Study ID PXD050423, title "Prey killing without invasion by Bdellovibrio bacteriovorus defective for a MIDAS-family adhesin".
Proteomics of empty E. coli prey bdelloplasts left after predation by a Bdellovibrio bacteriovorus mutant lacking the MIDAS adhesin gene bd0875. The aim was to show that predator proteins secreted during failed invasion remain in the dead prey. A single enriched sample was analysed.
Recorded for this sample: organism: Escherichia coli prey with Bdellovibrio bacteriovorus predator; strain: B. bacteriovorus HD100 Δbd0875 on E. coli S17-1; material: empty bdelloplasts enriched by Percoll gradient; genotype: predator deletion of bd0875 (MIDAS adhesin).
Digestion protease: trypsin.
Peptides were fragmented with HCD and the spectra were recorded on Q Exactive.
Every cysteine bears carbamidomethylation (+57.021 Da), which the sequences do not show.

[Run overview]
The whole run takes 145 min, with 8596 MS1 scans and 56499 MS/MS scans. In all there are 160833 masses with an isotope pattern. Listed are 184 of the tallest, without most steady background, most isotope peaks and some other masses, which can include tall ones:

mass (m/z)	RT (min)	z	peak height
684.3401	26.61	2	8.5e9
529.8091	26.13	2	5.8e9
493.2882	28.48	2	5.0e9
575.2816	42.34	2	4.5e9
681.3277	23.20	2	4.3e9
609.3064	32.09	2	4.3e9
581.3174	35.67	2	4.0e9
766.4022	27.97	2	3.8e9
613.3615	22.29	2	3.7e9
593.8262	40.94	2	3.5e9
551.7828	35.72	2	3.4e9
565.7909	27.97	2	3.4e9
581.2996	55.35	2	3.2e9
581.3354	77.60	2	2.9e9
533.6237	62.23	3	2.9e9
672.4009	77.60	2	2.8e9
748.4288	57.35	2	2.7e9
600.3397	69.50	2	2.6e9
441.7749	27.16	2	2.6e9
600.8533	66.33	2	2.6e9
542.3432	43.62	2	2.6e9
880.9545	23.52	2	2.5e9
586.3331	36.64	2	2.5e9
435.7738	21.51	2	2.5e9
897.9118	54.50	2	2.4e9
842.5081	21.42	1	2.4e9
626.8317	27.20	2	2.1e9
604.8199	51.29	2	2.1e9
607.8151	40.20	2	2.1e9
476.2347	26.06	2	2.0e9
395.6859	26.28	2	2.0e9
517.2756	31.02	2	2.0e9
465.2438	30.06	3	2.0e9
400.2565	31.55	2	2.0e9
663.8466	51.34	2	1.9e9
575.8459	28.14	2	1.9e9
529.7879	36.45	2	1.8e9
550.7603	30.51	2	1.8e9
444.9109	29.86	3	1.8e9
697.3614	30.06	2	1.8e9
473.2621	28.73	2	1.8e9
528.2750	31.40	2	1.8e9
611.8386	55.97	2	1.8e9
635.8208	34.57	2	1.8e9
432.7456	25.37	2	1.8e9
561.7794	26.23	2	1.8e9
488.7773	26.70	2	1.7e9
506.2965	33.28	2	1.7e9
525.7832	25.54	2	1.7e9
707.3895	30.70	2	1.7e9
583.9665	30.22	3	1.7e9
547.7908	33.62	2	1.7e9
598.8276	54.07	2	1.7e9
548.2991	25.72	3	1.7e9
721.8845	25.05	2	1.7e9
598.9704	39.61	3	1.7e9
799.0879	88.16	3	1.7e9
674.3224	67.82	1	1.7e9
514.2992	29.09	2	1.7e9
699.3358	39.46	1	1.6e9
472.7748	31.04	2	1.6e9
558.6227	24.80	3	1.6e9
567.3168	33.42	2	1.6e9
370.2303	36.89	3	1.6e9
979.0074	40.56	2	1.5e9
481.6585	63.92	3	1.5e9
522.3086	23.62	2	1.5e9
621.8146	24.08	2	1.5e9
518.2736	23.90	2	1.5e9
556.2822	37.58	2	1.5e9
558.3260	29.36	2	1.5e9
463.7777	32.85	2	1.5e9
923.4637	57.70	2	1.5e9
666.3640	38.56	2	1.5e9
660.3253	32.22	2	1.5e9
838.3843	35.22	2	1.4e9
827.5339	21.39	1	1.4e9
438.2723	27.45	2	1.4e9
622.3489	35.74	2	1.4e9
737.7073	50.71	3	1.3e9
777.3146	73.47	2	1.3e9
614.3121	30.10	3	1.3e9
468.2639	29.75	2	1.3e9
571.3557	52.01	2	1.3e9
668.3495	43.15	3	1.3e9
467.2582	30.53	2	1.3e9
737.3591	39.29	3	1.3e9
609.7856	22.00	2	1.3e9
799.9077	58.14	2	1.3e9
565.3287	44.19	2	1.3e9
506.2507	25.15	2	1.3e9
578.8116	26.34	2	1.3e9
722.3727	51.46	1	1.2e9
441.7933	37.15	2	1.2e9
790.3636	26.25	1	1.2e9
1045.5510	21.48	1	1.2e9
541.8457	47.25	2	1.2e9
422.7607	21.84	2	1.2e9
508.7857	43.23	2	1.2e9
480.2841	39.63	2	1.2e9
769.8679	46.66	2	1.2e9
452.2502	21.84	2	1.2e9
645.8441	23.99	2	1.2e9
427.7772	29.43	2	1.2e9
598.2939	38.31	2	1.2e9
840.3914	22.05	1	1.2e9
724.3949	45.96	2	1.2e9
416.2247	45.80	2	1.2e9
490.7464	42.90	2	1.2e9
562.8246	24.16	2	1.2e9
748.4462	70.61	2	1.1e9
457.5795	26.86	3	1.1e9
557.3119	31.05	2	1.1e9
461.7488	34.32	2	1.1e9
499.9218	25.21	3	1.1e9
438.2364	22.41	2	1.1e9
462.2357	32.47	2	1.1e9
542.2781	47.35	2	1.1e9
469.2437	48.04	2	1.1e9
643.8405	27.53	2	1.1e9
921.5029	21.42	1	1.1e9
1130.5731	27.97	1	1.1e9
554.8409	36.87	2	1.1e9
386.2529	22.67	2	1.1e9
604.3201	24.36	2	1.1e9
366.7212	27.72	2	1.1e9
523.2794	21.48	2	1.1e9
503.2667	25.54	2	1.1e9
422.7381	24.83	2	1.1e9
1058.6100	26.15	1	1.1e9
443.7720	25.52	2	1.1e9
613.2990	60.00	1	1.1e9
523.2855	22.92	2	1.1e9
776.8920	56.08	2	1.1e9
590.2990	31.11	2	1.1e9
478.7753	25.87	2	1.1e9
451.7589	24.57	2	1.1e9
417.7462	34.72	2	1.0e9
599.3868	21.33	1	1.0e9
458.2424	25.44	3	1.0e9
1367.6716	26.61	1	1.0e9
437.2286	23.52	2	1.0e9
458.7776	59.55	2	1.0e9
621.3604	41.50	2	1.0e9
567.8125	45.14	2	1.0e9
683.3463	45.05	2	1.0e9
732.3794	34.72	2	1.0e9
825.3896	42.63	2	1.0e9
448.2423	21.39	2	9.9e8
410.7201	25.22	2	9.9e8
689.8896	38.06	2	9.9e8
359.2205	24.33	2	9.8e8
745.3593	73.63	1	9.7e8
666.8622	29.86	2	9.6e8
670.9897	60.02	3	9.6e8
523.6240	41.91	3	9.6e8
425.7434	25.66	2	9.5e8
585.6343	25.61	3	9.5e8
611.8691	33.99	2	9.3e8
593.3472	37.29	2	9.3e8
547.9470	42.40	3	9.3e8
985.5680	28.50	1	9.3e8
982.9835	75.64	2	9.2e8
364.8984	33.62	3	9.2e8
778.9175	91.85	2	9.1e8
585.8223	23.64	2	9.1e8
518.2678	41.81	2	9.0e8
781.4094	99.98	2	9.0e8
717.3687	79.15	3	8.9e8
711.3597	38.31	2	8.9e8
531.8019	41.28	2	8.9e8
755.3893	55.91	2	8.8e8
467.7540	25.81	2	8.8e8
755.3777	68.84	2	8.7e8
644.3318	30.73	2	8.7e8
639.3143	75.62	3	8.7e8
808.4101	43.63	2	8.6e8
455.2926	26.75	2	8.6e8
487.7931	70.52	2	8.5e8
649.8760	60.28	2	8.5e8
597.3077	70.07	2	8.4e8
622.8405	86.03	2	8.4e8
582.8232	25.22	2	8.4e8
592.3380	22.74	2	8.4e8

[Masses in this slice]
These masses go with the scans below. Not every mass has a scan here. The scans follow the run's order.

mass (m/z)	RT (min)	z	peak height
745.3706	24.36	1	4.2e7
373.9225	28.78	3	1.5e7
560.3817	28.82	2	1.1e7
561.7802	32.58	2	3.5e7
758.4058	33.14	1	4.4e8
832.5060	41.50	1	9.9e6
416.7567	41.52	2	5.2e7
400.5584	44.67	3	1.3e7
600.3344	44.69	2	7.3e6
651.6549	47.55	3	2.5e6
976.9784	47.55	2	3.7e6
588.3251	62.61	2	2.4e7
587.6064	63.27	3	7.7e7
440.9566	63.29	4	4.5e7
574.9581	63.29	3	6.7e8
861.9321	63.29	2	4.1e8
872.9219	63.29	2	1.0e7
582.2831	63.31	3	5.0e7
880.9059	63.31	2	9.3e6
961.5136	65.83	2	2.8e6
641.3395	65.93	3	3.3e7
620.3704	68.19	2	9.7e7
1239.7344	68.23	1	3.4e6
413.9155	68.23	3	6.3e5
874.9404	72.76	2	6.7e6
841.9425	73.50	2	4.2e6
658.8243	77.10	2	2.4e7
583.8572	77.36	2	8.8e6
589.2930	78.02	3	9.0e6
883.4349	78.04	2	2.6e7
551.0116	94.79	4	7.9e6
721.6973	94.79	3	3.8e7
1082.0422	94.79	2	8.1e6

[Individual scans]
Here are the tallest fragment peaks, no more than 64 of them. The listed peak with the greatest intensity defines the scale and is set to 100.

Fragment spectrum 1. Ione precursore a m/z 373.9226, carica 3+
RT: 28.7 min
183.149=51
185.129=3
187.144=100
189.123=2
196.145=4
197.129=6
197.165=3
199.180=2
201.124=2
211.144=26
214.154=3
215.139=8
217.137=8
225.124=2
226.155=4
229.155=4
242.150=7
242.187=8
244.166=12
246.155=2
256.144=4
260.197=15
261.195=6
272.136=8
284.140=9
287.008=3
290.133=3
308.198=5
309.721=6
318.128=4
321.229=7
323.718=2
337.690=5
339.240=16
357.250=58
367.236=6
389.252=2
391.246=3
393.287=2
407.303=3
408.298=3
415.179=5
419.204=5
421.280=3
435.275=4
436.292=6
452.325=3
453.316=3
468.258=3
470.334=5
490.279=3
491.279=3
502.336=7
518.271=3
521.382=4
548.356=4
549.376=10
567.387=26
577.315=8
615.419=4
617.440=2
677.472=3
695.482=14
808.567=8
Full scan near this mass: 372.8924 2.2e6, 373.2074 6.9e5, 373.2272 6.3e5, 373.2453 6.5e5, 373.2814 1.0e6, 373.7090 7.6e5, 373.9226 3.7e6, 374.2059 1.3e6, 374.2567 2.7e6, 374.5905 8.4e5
Annotated peaks:
internal LP-28 183.149
a2 187.144
b2-18 197.129
internal LP 211.144
b2 215.139
internal KP 226.155
y2-18 242.187
y2 260.197
internal PLP 308.198
y3-18 339.240
y3 357.250
internal PLPL 421.280
internal PLKP 436.292
y4-18 452.325
y8^2 453.316
y4 470.334
internal PLKPL 549.376
y5 567.387
y6 695.482
y7 808.567
Suggested sequence: TLPLKPLPLK
Estimated probability: 99%

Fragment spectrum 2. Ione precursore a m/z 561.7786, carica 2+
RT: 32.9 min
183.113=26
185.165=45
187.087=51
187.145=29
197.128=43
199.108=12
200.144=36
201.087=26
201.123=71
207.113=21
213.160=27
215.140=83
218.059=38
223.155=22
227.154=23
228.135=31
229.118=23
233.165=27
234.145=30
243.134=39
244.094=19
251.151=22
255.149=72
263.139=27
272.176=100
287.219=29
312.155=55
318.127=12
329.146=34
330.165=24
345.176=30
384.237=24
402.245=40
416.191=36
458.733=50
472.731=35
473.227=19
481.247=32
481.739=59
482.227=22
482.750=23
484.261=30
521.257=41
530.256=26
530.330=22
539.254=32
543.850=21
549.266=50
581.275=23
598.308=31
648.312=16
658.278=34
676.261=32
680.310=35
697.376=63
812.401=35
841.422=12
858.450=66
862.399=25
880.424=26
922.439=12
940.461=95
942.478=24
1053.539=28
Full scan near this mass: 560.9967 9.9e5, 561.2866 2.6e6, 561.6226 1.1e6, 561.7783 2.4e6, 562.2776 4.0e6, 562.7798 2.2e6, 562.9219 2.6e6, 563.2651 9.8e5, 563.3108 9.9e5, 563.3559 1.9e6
Annotated peaks:
a2 215.140
y2 234.145
b2 243.134
y3-18 345.176
y4 549.266
y5 680.310
y7 880.424
Suggested sequence: LETVMWESK
Estimated probability: 90%

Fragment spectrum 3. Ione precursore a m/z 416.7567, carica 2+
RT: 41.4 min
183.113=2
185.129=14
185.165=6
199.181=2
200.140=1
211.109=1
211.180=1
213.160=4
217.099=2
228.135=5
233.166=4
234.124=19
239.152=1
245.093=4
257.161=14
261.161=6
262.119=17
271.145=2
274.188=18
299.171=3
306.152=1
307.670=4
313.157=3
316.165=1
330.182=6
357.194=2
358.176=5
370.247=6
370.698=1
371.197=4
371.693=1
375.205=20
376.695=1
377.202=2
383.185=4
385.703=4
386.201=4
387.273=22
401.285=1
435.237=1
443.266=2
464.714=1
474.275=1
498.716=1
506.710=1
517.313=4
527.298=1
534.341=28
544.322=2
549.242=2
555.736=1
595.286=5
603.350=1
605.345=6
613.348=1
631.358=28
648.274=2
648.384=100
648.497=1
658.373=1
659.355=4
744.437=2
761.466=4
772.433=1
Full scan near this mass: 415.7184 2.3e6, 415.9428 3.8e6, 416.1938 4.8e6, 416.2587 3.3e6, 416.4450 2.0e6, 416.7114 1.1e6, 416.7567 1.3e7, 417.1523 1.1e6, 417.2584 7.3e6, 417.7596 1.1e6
Annotated peaks:
b2 185.129
internal LV-28 185.165
internal LN-28 200.140
internal LV 213.160
internal LN 228.135
internal FL-28 233.166
internal NF-28 234.124
y2-17 257.161
internal FL 261.161
internal NF 262.119
y2 274.188
b3 299.171
y3-17 370.247
internal LNF 375.205
y3 387.273
internal NFLV 474.275
y4-17 517.313
y4 534.341
y5-17 631.358
y5 648.384
y6-17 744.437
y6 761.466
Suggested sequence: ALNFLVR
Estimated probability: 99%

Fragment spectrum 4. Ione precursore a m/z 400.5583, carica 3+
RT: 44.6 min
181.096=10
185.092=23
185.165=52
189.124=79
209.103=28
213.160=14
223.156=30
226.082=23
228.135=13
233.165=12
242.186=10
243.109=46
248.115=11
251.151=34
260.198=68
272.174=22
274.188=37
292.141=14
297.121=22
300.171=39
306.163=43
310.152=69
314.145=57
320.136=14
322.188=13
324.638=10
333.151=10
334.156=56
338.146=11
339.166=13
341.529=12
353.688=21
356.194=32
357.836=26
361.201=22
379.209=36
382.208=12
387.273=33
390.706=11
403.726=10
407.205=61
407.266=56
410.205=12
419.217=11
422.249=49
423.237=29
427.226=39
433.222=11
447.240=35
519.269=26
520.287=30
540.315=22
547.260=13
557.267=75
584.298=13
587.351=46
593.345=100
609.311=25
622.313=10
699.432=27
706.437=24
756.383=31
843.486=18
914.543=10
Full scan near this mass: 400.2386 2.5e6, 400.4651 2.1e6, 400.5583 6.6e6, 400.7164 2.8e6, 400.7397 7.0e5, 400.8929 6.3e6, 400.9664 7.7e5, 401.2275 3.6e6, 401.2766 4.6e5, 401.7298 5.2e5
Annotated peaks:
b2 185.092
y2-18 242.186
y2 260.198
b4-18 339.166
y3 407.266
y6^2 422.249
y4 593.345
y5 706.437
y6 843.486
Suggested sequence: SPTAHIWFLK
Estimated probability: 99%

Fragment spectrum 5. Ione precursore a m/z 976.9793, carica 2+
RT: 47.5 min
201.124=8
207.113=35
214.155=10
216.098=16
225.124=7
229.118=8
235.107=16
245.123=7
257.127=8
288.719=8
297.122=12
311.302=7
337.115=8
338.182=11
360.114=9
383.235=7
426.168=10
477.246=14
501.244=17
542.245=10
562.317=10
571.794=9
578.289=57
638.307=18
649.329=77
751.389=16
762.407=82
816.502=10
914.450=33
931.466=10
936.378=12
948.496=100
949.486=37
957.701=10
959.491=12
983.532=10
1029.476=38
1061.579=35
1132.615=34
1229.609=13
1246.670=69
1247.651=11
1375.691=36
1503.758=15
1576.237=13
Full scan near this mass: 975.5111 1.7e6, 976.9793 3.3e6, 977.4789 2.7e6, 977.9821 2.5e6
Annotated peaks:
a2 207.113
internal SQ 216.098
b2 235.107
y2-17 245.123
internal QQ 257.127
y4 477.246
y5 578.289
y6 649.329
y7 762.407
y8-17 931.466
y8 948.496
y9 1061.579
y10 1132.615
y11-17 1229.609
y11 1246.670
b12 1375.691
y13 1503.758
Suggested sequence: AYSQQENALWLATSQSR
Estimated probability: 99%

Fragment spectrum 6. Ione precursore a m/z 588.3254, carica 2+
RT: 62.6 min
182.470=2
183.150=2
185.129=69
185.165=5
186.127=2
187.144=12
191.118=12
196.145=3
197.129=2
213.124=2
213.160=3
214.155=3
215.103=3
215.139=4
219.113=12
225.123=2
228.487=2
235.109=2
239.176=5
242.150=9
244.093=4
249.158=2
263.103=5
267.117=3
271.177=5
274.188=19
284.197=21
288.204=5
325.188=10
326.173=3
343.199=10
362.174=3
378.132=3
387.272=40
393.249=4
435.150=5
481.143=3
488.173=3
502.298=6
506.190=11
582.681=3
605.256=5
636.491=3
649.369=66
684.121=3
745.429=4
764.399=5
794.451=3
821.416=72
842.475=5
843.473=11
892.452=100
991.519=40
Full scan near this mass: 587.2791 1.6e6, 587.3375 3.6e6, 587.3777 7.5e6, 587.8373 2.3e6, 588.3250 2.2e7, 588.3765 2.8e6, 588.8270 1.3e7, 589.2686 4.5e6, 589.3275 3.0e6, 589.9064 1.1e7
Annotated peaks:
b2 185.129
internal LV-28 185.165
internal LV 213.160
internal DV 215.103
internal DF-28 235.109
internal AGD 244.093
internal DF 263.103
y2-17 271.177
b3 284.197
y2 288.204
y5^2 325.188
internal FDV 362.174
internal DFD 378.132
y3 387.272
internal GDFD 435.150
y4 502.298
y5 649.369
y6 764.399
y7 821.416
y8 892.452
y9 991.519
Suggested sequence: ALVAGDFDVLR
Estimated probability: 99%

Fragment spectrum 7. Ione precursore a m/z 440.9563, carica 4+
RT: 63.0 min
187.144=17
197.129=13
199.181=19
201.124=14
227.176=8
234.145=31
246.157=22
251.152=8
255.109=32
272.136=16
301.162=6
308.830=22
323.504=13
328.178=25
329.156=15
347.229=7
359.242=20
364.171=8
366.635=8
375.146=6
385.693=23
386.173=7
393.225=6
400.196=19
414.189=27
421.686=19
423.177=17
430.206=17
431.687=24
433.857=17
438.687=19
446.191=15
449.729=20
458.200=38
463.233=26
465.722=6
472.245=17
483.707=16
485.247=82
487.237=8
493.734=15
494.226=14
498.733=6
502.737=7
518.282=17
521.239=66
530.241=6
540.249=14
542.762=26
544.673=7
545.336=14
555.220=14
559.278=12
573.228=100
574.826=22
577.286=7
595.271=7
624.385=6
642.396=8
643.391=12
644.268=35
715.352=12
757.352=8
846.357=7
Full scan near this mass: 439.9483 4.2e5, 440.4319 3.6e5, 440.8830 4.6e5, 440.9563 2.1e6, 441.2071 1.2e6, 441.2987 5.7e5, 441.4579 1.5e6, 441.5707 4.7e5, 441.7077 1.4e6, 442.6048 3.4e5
Annotated peaks:
y2 234.145
b2-17 255.109
b2 272.136
a3 301.162
b3 329.156
y3 347.229
a4 430.206
y7^2 446.191
b4 458.200
y8-18^2 493.734
y8-17^2 494.226
y8^2 502.737
b5-18 555.220
y9^2 559.278
b5 573.228
b6 644.268
b7 757.352
Suggested sequence: DRGEDALIIYDDLSK with a calcium ion in place of two protons (+37.947 Da) (unlocalised)
Estimated probability: 90%

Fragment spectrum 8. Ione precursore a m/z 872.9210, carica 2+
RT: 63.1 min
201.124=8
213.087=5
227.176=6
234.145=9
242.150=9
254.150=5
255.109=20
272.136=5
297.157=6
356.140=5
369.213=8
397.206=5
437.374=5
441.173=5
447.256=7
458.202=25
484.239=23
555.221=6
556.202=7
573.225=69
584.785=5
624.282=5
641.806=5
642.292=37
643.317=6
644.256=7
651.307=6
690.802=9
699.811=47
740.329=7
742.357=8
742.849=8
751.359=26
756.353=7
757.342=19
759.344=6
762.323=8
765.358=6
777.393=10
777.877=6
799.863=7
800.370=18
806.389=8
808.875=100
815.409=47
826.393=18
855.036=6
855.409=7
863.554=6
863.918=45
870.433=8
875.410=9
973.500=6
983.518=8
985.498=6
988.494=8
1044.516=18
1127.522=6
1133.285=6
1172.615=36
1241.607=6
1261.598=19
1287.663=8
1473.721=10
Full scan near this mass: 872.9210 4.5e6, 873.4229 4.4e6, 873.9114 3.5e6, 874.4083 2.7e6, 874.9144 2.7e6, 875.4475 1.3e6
Relative to scan 7, this peptide measures about 15.97 Da lighter. Shared peaks include scan 7's b2, b4, b5, b6, b7 and y2.
Annotated peaks:
internal LS 201.124
internal LI 227.176
y2 234.145
b2-17 255.109
b2 272.136
b4-17 441.173
b4 458.202
y4 484.239
b5-18 555.221
b5-17 556.202
b5 573.225
b6 644.256
b12-18^2 690.802
b12^2 699.811
b7-17 740.329
b13^2 756.353
b7 757.342
y6 762.323
b14^2 799.863
y14-18^2 806.389
y14^2 815.409
p-18^2 863.918
b8 870.433
y7 875.410
b9 983.518
y8 988.494
y10 1172.615
b11 1261.598
y11 1287.663
y13 1473.721
Suggested sequence: DRGEDALIIYDDLSK plus a sodium ion in place of a proton (+21.982 Da), site not determined
Estimated probability: 90%

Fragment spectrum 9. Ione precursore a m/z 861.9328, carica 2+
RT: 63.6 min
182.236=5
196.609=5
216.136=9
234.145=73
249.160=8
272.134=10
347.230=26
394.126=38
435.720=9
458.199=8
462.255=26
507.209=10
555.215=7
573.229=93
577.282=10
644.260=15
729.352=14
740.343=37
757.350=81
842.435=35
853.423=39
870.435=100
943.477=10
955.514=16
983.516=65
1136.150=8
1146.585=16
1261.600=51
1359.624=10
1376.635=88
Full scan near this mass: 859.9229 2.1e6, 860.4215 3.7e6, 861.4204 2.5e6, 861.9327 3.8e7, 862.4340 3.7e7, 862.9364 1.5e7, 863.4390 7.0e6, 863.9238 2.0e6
Compared with scan 8, the neutral mass is about 21.98 Da lighter. The peaks in common include scan 8's b4, b5, b6, b7, b8, b9, b11 and y2. Shifted by that mass: that scan's y4 to 462.255, y6 to 740.343, y7 to 853.423.
Annotated peaks:
y2-18 216.136
y2 234.145
b2 272.134
y3 347.230
internal YDD 394.126
b8^2 435.720
b4 458.199
y4 462.255
internal IYDD 507.209
b5-18 555.215
b5 573.229
y5 577.282
b6 644.260
a7 729.352
y6 740.343
b7 757.350
a8 842.435
y7 853.423
b8 870.435
b9 983.516
b10 1146.585
b11 1261.600
b12-17 1359.624
b12 1376.635
Suggested sequence: DRGEDALIIYDDLSK
Estimated probability: 99%

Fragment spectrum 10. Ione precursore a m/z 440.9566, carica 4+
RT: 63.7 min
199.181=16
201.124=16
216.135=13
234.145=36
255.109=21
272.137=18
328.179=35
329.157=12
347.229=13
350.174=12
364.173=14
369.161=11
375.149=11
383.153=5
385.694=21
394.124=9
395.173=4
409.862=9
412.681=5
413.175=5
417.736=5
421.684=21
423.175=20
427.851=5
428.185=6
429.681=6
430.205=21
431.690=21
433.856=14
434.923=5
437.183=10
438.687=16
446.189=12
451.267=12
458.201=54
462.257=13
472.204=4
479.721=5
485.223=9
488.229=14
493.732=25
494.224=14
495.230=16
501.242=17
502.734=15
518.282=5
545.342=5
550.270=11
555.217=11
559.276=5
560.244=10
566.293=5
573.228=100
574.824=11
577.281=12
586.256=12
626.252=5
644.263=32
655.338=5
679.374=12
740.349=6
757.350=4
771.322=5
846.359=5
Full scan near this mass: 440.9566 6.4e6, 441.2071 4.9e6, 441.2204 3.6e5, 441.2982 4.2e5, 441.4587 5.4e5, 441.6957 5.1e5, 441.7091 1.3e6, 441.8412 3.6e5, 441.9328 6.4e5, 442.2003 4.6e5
The same neutral mass and time as scan 7, whose b5, b6, b7, y2, y3, y7^2, y8^2 and y9^2 are here too. So this is probably the same peptide, although on its own this scan gives no match.
Annotated peaks: -
Suggested sequence: no confident match

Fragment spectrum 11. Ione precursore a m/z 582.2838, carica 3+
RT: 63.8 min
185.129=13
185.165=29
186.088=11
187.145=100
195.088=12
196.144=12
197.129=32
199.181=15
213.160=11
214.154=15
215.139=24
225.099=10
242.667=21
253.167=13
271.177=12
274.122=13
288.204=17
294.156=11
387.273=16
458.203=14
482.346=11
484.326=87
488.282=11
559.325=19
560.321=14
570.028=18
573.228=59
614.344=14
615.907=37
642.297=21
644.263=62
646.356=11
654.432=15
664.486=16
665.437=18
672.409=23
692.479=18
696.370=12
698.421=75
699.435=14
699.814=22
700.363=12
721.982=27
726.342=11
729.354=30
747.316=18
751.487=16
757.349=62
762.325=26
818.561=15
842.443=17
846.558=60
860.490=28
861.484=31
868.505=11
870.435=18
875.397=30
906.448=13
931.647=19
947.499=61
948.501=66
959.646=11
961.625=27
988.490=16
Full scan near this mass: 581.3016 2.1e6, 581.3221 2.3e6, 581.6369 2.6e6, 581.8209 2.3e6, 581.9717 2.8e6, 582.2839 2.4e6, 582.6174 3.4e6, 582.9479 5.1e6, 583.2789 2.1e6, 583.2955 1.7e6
The same neutral mass as scan 8, in a different charge state. A modification may sit on another residue here, which would move the fragments between the two sites. Shared peaks include scan 8's b5, b6, b7, b8, b12^2, y6, y7 and y8.
Annotated peaks:
b4 458.203
b5 573.228
b11^2 642.297
b6 644.263
b12^2 699.814
a7 729.354
b7 757.349
y6 762.325
a8 842.443
b8 870.435
y7 875.397
y8 988.490
Suggested sequence: DRGEDALIIYDDLSK + a sodium ion in place of a proton (+21.982 Da) (site open)
Estimated probability: 90%

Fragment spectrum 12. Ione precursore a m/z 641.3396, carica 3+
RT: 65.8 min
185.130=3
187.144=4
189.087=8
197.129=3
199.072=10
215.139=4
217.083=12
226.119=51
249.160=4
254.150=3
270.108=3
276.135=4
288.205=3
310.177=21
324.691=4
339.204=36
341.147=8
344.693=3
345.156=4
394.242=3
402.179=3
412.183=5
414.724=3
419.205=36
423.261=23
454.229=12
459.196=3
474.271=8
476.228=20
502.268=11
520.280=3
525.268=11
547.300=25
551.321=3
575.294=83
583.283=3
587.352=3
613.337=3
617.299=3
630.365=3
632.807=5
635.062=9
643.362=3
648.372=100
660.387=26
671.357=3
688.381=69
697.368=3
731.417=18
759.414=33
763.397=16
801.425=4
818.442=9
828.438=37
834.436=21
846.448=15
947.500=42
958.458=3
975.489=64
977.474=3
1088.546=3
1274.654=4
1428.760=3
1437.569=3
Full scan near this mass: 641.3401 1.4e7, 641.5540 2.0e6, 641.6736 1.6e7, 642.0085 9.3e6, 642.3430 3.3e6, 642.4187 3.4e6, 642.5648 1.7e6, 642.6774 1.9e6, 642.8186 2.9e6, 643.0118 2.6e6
Annotated peaks:
internal LA 185.130
internal SE-28 189.087
internal SE-18 199.072
internal SE 217.083
internal PQ 226.119
y2 310.177
y5^2 324.691
internal PQL 339.204
internal DPQ 341.147
b6^2 344.693
b3-17 402.179
internal ADPQ 412.183
b8-18^2 414.724
b3 419.205
y3 423.261
internal DPQL 454.229
b4-17 459.196
y8^2 474.271
b4 476.228
internal PQLY 502.268
a5 547.300
y4 551.321
b5 575.294
y5 648.372
a6 660.387
b6-17 671.357
b6 688.381
a7 731.417
b7 759.414
y6 763.397
b8-18 828.438
y7 834.436
b8 846.448
a9 947.500
b9-17 958.458
b9 975.489
b12 1274.654
y13-18 1428.760
Suggested sequence: RFDGVLASELADPQLYK
Estimated probability: 99%

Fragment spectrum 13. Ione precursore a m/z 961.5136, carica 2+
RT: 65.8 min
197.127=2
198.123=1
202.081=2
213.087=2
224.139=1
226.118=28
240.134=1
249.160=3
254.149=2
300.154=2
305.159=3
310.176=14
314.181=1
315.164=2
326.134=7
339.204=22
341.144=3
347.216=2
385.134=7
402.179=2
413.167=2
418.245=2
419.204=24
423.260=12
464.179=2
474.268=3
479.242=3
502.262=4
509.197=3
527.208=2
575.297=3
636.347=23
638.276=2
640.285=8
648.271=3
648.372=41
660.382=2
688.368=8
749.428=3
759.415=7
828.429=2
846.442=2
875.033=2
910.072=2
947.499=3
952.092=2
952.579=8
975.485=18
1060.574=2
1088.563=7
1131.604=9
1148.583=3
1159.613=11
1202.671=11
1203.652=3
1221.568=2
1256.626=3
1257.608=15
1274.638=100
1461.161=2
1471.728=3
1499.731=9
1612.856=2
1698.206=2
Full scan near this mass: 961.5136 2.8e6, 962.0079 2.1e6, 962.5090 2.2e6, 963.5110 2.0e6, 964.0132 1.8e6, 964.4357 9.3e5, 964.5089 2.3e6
Same neutral mass as scan 12, in a different charge state and at about the same time. The peaks in common include that scan's b7, b8, b9, b12, y2, y3, y5 and y8^2.
Annotated peaks:
internal PQ-28 198.123
internal DP 213.087
internal PQ 226.118
internal LAD 300.154
y2 310.176
internal PQL 339.204
internal DPQ 341.144
b3-17 402.179
b3 419.204
y3 423.260
y8^2 474.268
b9-18^2 479.242
b5 575.297
y5 648.372
a6 660.382
b6 688.368
b7 759.415
b8-18 828.429
b8 846.442
a9 947.499
b9 975.485
a10 1060.574
b10 1088.563
b11 1159.613
b12-18 1256.626
b12-17 1257.608
b12 1274.638
b14 1499.731
b15 1612.856
Suggested sequence: RFDGVLASELADPQLYK
Estimated probability: 90%

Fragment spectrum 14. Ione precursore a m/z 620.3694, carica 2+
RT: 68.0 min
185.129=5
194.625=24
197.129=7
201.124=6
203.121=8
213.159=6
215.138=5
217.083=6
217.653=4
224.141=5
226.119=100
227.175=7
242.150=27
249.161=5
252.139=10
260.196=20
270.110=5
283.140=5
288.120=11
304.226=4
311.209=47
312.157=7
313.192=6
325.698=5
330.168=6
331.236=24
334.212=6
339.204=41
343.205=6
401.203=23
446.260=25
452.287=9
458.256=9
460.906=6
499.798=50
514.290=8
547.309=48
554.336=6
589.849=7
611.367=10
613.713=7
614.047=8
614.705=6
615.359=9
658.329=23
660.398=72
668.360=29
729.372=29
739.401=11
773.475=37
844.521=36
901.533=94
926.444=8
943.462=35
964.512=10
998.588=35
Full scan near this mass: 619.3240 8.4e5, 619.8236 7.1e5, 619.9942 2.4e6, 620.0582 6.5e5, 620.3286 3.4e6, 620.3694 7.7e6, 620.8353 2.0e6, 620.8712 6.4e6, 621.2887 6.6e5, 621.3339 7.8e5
Annotated peaks:
internal IA 185.129
internal LT-18 197.129
internal LT 215.138
internal TD 217.083
b3-18 224.141
internal APG 226.119
internal IL 227.175
b3 242.150
y2 260.196
internal TDA-18 270.110
internal TDA 288.120
a4 311.209
internal LTD-18 312.157
internal LTD 330.168
y3 331.236
b4 339.204
internal LTDA 401.203
y4 446.260
internal PGAIL 452.287
y10^2 499.798
y5 547.309
p-18^2 611.367
y6 660.398
y7 773.475
y8 844.521
y9 901.533
y10 998.588
Suggested sequence: GIAPGAILTDALK
Estimated probability: 99%

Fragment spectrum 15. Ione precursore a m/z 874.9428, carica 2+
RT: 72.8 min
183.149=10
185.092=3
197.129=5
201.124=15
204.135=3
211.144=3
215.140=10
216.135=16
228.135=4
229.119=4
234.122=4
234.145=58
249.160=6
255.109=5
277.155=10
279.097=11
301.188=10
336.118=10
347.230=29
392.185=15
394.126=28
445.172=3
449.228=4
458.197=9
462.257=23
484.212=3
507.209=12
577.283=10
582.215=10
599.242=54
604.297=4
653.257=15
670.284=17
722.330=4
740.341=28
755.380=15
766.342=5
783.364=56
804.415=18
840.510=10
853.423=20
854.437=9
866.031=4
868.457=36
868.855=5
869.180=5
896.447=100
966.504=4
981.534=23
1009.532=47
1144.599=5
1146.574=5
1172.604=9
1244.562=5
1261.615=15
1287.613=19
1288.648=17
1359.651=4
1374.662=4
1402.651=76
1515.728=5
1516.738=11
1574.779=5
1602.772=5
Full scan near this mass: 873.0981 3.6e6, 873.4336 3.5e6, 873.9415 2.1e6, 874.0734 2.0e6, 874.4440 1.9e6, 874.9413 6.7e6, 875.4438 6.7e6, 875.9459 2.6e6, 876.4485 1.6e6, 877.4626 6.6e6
Against scan 9, this peptide measures about 26.02 Da heavier. Shared peaks include scan 9's y2, y3, y4, y5, y6 and y7. Shifted by that mass: scan 9's b4 to 484.212, b5 to 599.242, b6 to 670.284, b7 to 783.364, b8 to 896.447.
Annotated peaks:
internal LS 201.124
y2-18 216.135
internal DL 229.119
y2 234.145
internal IY-28 249.160
internal IY 277.155
internal YD 279.097
y3 347.230
b7^2 392.185
internal YDD 394.126
internal RGED 458.197
y4 462.257
b4 484.212
internal IYDD 507.209
y5 577.283
b5-17 582.215
b5 599.242
b6-17 653.257
b6 670.284
y6-18 722.330
y6 740.341
b7-17 766.342
b7 783.364
y14^2 804.415
y7 853.423
a8 868.457
b8 896.447
y8 966.504
a9 981.534
b9 1009.532
a10 1144.599
b10 1172.604
b11 1287.613
a12 1374.662
b12 1402.651
b13 1515.728
a14 1574.779
b14 1602.772
Suggested sequence: [Delta:H(2)C(2)]-DRGEDALIIYDDLSK
Estimated probability: 55%

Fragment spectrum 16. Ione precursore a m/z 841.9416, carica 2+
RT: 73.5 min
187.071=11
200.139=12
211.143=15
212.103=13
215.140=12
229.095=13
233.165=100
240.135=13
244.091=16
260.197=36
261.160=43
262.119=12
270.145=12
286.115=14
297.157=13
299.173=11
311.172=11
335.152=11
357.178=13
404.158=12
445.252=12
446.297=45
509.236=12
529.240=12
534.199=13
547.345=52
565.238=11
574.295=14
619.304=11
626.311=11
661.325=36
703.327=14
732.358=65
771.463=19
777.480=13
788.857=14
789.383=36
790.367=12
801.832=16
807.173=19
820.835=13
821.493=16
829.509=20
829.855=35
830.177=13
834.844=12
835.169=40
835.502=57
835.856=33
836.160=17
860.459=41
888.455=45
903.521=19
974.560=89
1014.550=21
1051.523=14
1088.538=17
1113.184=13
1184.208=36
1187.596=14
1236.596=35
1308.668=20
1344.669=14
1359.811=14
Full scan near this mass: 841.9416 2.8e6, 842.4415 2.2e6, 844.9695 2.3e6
Annotated peaks:
a2 233.165
y2 260.197
b2 261.160
internal NNG 286.115
internal DQI 357.178
y4 446.297
b5-17 529.240
y5 547.345
y7-17 771.463
y8 903.521
y9 974.560
y12 1308.668
Suggested sequence: LFNNGYADQITSVLK
Estimated probability: 99%

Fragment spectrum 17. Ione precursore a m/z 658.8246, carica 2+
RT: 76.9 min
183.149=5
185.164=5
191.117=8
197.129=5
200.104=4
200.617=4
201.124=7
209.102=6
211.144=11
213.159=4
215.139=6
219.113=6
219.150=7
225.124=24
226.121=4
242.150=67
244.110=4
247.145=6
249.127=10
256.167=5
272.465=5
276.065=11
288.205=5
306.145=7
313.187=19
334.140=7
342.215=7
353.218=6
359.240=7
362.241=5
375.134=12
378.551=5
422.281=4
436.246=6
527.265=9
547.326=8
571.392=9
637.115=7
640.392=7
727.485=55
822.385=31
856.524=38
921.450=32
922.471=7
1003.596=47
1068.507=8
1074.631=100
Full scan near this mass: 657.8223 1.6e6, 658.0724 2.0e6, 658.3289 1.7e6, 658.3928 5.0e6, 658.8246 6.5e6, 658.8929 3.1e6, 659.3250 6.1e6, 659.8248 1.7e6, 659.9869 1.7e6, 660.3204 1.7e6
Annotated peaks:
y2 249.127
b5 547.326
b7 822.385
b8 921.450
b9 1068.507
Suggested sequence: KYAALCDVFVM
Estimated probability: 65%

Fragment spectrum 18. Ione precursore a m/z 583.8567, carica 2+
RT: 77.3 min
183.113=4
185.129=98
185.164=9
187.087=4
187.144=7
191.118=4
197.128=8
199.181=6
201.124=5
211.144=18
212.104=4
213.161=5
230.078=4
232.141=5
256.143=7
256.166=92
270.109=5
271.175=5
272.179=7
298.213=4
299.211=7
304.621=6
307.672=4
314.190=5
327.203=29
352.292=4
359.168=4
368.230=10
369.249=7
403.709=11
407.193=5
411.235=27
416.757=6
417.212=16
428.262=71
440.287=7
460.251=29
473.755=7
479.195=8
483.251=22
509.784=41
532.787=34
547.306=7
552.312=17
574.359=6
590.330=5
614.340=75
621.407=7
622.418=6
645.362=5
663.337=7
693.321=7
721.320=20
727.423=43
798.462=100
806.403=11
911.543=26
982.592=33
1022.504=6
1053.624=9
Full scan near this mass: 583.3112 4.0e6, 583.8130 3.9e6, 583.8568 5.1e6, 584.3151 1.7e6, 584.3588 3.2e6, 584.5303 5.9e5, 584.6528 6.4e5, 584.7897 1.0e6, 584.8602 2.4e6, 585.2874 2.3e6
Annotated peaks:
b2 185.129
internal PV 197.128
y2 232.141
b3 256.166
internal IAL 298.213
y5^2 307.672
internal AAIA 327.203
b4 369.249
y4-17 411.235
y4 428.262
b5 440.287
y5 614.340
y6 727.423
y7 798.462
y8 911.543
y9 982.592
y10 1053.624
Suggested sequence: IAAIALWPVGR
Estimated probability: 99%

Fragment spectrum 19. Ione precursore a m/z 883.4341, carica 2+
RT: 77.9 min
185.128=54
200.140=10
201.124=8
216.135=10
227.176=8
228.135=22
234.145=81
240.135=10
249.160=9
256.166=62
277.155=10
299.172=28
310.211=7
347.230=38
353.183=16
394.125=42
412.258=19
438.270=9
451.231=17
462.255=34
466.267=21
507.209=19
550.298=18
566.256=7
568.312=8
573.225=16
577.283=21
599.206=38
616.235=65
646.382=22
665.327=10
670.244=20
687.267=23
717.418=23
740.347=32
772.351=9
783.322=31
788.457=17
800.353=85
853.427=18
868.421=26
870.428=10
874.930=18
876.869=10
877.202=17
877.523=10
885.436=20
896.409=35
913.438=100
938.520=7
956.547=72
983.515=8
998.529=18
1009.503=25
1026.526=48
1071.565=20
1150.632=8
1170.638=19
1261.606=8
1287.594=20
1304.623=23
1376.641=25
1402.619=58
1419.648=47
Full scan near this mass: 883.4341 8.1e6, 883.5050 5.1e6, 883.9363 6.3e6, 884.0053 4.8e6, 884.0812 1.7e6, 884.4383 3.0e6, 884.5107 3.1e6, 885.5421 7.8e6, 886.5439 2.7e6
Relative to scan 9, this peptide measures about 43.00 Da heavier. The peaks in common include that scan's y2, y3, y4, y5, y6 and y7. Shifted by that mass: scan 9's b5 to 616.235, b6 to 687.267, b7 to 800.353, b8 to 913.438, b9 to 1026.526.
Annotated peaks:
internal AL 185.128
internal LS 201.124
y2-18 216.135
internal LI 227.176
y2 234.145
internal IY-28 249.160
internal IY 277.155
y3 347.230
internal YDD 394.125
y4 462.255
internal IYDD 507.209
y5 577.283
b5-17 599.206
b5 616.235
b6-17 670.244
b6 687.267
y6 740.347
b7-17 783.322
b7 800.353
y7 853.427
p-17^2 874.930
b8-17 896.409
b8 913.438
a9 998.529
b9-17 1009.503
b9 1026.526
y10 1150.632
b11-17 1287.594
b11 1304.623
b12-17 1402.619
b12 1419.648
Suggested sequence: [Carbamyl]-DRGEDALIIYDDLSK
Estimated probability: 65%

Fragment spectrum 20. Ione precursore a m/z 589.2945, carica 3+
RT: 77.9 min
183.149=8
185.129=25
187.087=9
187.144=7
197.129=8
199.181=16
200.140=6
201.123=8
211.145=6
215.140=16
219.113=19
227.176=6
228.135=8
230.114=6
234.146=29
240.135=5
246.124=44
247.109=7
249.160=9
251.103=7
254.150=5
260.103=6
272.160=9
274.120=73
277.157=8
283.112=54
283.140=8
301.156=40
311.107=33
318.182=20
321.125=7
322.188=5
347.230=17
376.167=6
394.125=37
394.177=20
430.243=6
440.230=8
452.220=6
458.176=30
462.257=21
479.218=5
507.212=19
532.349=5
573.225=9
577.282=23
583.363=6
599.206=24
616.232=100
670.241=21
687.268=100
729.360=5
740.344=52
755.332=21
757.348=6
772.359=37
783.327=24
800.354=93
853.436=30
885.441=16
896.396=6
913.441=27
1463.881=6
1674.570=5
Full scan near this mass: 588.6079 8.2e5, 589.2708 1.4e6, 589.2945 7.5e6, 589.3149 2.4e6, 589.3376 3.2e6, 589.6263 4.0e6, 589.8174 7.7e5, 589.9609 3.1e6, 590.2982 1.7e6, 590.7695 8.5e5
Relative to scan 9, this peptide measures about 43.01 Da heavier. The peaks in common include that scan's y2, y3, y4, y5, y6 and y7. Moved by the same mass: that scan's b5 to 616.232, b6 to 687.268, b7 to 800.354, b8 to 913.441.
Annotated peaks:
internal AL 185.129
internal LI-28 199.181
internal LS 201.123
internal LI 227.176
y2 234.146
internal IY-28 249.160
b4^2 251.103
internal IY 277.157
y3 347.230
internal YDD 394.125
y4 462.257
internal IYDD 507.212
y5 577.282
b5-17 599.206
b5 616.232
b6-17 670.241
b6 687.268
y6 740.344
a7 772.359
b7-17 783.327
b7 800.354
y7 853.436
a8 885.441
b8 913.441
Suggested sequence: [Carbamyl]-DRGEDALIIYDDLSK
Estimated probability: 85%

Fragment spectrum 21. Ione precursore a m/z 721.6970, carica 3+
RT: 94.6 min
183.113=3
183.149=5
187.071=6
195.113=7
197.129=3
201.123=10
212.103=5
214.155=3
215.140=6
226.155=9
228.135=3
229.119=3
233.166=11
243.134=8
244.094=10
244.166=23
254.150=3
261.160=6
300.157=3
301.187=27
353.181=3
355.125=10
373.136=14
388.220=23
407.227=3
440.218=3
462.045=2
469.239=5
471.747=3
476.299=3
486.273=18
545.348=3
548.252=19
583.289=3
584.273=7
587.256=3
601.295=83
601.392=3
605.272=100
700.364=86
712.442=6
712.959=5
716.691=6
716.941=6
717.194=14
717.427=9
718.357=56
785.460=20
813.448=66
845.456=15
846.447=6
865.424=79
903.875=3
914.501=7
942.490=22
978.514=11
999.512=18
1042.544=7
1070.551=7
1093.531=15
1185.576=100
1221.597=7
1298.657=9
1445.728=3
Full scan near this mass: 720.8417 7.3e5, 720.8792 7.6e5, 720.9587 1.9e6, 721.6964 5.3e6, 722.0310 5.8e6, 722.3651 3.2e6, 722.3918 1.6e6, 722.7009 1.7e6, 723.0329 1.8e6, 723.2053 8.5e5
Annotated peaks:
internal EG 187.071
internal TL-18 197.129
internal LD-28 201.123
internal TL 215.140
y2-18 226.155
internal LD 229.119
internal IF-28 233.166
internal IE 243.134
internal GAD 244.094
y2 244.166
internal IF 261.160
internal IEG 300.157
y3 301.187
internal EGAD 373.136
y4 388.220
b7^2 407.227
b4-17 469.239
b8^2 471.747
b4 486.273
y5 548.252
b5-18 583.289
b5-17 584.273
y6-18 587.256
b5 601.295
y6 605.272
b6 700.364
y7 718.357
b7 813.448
y8 865.424
a8 914.501
b8 942.490
y9 978.514
b9 999.512
b10 1070.551
y10 1093.531
b11 1185.576
y12 1221.597
b12 1298.657
b13 1445.728
Suggested sequence: RTLDDVIEGADIFLGCSGPK
Estimated probability: 99%

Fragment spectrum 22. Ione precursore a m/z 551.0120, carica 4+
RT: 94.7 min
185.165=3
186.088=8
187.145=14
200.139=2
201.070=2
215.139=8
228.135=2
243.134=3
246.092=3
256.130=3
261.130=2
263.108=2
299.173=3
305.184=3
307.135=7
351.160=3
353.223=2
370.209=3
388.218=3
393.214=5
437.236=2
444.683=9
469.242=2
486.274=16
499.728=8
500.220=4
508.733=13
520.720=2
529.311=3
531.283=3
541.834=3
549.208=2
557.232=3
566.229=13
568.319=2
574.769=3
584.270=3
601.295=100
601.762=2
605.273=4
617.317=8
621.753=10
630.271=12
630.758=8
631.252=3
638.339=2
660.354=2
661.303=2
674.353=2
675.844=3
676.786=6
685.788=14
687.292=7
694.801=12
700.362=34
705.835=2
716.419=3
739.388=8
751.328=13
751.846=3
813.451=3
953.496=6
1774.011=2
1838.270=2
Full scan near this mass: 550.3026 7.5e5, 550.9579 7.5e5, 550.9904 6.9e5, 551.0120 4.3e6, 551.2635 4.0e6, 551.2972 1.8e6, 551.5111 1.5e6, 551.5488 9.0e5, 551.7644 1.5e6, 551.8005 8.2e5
Annotated peaks:
internal TL-28 187.145
internal TL 215.139
internal IE 243.134
b3-18 353.223
y4-18 370.209
y4 388.218
b4-17 469.242
b4 486.274
y10-18^2 557.232
b5-17 584.270
b5 601.295
y11^2 601.762
y6 605.273
y12-17^2 621.753
y12^2 630.271
y13-18^2 685.788
y13^2 694.801
b6 700.362
y14^2 751.328
b7 813.451
Suggested sequence: RTLDDVIEGADIFLGCSGPK with a calcium ion in place of two protons (+37.947 Da) (unlocalised)
Estimated probability: 40%

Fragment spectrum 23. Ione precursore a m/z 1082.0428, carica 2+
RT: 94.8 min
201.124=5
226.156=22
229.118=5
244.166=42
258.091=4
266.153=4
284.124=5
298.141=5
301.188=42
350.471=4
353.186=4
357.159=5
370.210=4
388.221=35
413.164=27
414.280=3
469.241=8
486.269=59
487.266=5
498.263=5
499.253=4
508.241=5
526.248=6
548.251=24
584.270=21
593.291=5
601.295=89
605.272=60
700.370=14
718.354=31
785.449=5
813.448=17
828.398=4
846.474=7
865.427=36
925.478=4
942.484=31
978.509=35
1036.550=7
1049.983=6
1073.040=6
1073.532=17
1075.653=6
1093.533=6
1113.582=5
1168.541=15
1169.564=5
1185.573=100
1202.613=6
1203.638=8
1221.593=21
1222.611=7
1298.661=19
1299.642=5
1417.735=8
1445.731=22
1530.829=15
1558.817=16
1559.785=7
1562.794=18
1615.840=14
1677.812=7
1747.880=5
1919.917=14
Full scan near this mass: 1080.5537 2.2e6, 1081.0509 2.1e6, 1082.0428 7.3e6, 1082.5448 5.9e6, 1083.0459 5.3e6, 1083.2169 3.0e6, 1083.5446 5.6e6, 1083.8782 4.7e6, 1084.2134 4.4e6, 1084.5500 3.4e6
Same neutral mass as scan 21, in a different charge state and at about the same time. The peaks in common include that scan's y4, y5, y6, y7, y8, y9, y10 and y12.
Annotated peaks:
internal LD-28 201.124
y2-18 226.156
internal LD 229.118
y2 244.166
y3 301.188
y4-18 370.210
y4 388.221
b4-17 469.241
b4 486.269
y5 548.251
b5-17 584.270
b11^2 593.291
b5 601.295
y6 605.272
b6 700.370
y7 718.354
a7 785.449
b7 813.448
y8 865.427
b8 942.484
y9 978.509
p-18^2 1073.040
p-17^2 1073.532
y10 1093.533
b11-17 1168.541
b11 1185.573
y12 1221.593
b12 1298.661
a13 1417.735
b13 1445.731
a14 1530.829
b14 1558.817
y15 1562.794
b15 1615.840
y16 1677.812
b18 1919.917
Suggested sequence: RTLDDVIEGADIFLGCSGPK
Estimated probability: 99%

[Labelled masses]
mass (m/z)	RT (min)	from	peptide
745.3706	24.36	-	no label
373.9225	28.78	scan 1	TLPLKPLPLK
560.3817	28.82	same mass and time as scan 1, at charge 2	TLPLKPLPLK
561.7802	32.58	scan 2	LETVMWESK
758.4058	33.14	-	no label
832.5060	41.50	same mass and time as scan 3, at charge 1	ALNFLVR
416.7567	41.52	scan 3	ALNFLVR
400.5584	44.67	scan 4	SPTAHIWFLK
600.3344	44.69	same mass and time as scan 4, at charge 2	SPTAHIWFLK
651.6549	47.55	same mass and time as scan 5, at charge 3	AYSQQENALWLATSQSR
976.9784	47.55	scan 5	AYSQQENALWLATSQSR
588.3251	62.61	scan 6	ALVAGDFDVLR
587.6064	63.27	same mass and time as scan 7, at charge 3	DRGEDALIIYDDLSK plus a calcium ion in place of two protons (+37.947 Da), site not determined
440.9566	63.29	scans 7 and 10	DRGEDALIIYDDLSK with a calcium ion in place of two protons (+37.947 Da) (unlocalised)
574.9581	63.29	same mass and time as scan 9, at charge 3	DRGEDALIIYDDLSK
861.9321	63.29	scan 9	DRGEDALIIYDDLSK
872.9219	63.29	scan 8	DRGEDALIIYDDLSK with a sodium ion in place of a proton (+21.982 Da); the site is not settled
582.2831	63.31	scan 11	DRGEDALIIYDDLSK, carrying a sodium ion in place of a proton (+21.982 Da) at an undetermined site
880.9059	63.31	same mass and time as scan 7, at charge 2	DRGEDALIIYDDLSK plus a calcium ion in place of two protons (+37.947 Da), site not determined
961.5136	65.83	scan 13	RFDGVLASELADPQLYK
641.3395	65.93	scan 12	RFDGVLASELADPQLYK
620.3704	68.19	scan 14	GIAPGAILTDALK
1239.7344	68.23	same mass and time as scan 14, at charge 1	GIAPGAILTDALK
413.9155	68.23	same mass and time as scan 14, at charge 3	GIAPGAILTDALK
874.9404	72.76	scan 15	[Delta:H(2)C(2)]-DRGEDALIIYDDLSK (uncertain)
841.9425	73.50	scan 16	LFNNGYADQITSVLK
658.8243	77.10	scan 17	KYAALCDVFVM (uncertain)
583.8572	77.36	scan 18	IAAIALWPVGR
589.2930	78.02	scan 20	[Carbamyl]-DRGEDALIIYDDLSK
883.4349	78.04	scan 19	[Carbamyl]-DRGEDALIIYDDLSK (uncertain)
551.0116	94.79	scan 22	RTLDDVIEGADIFLGCSGPK, carrying a calcium ion in place of two protons (+37.947 Da) at an undetermined site (only a guess)
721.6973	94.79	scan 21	RTLDDVIEGADIFLGCSGPK
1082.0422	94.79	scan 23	RTLDDVIEGADIFLGCSGPK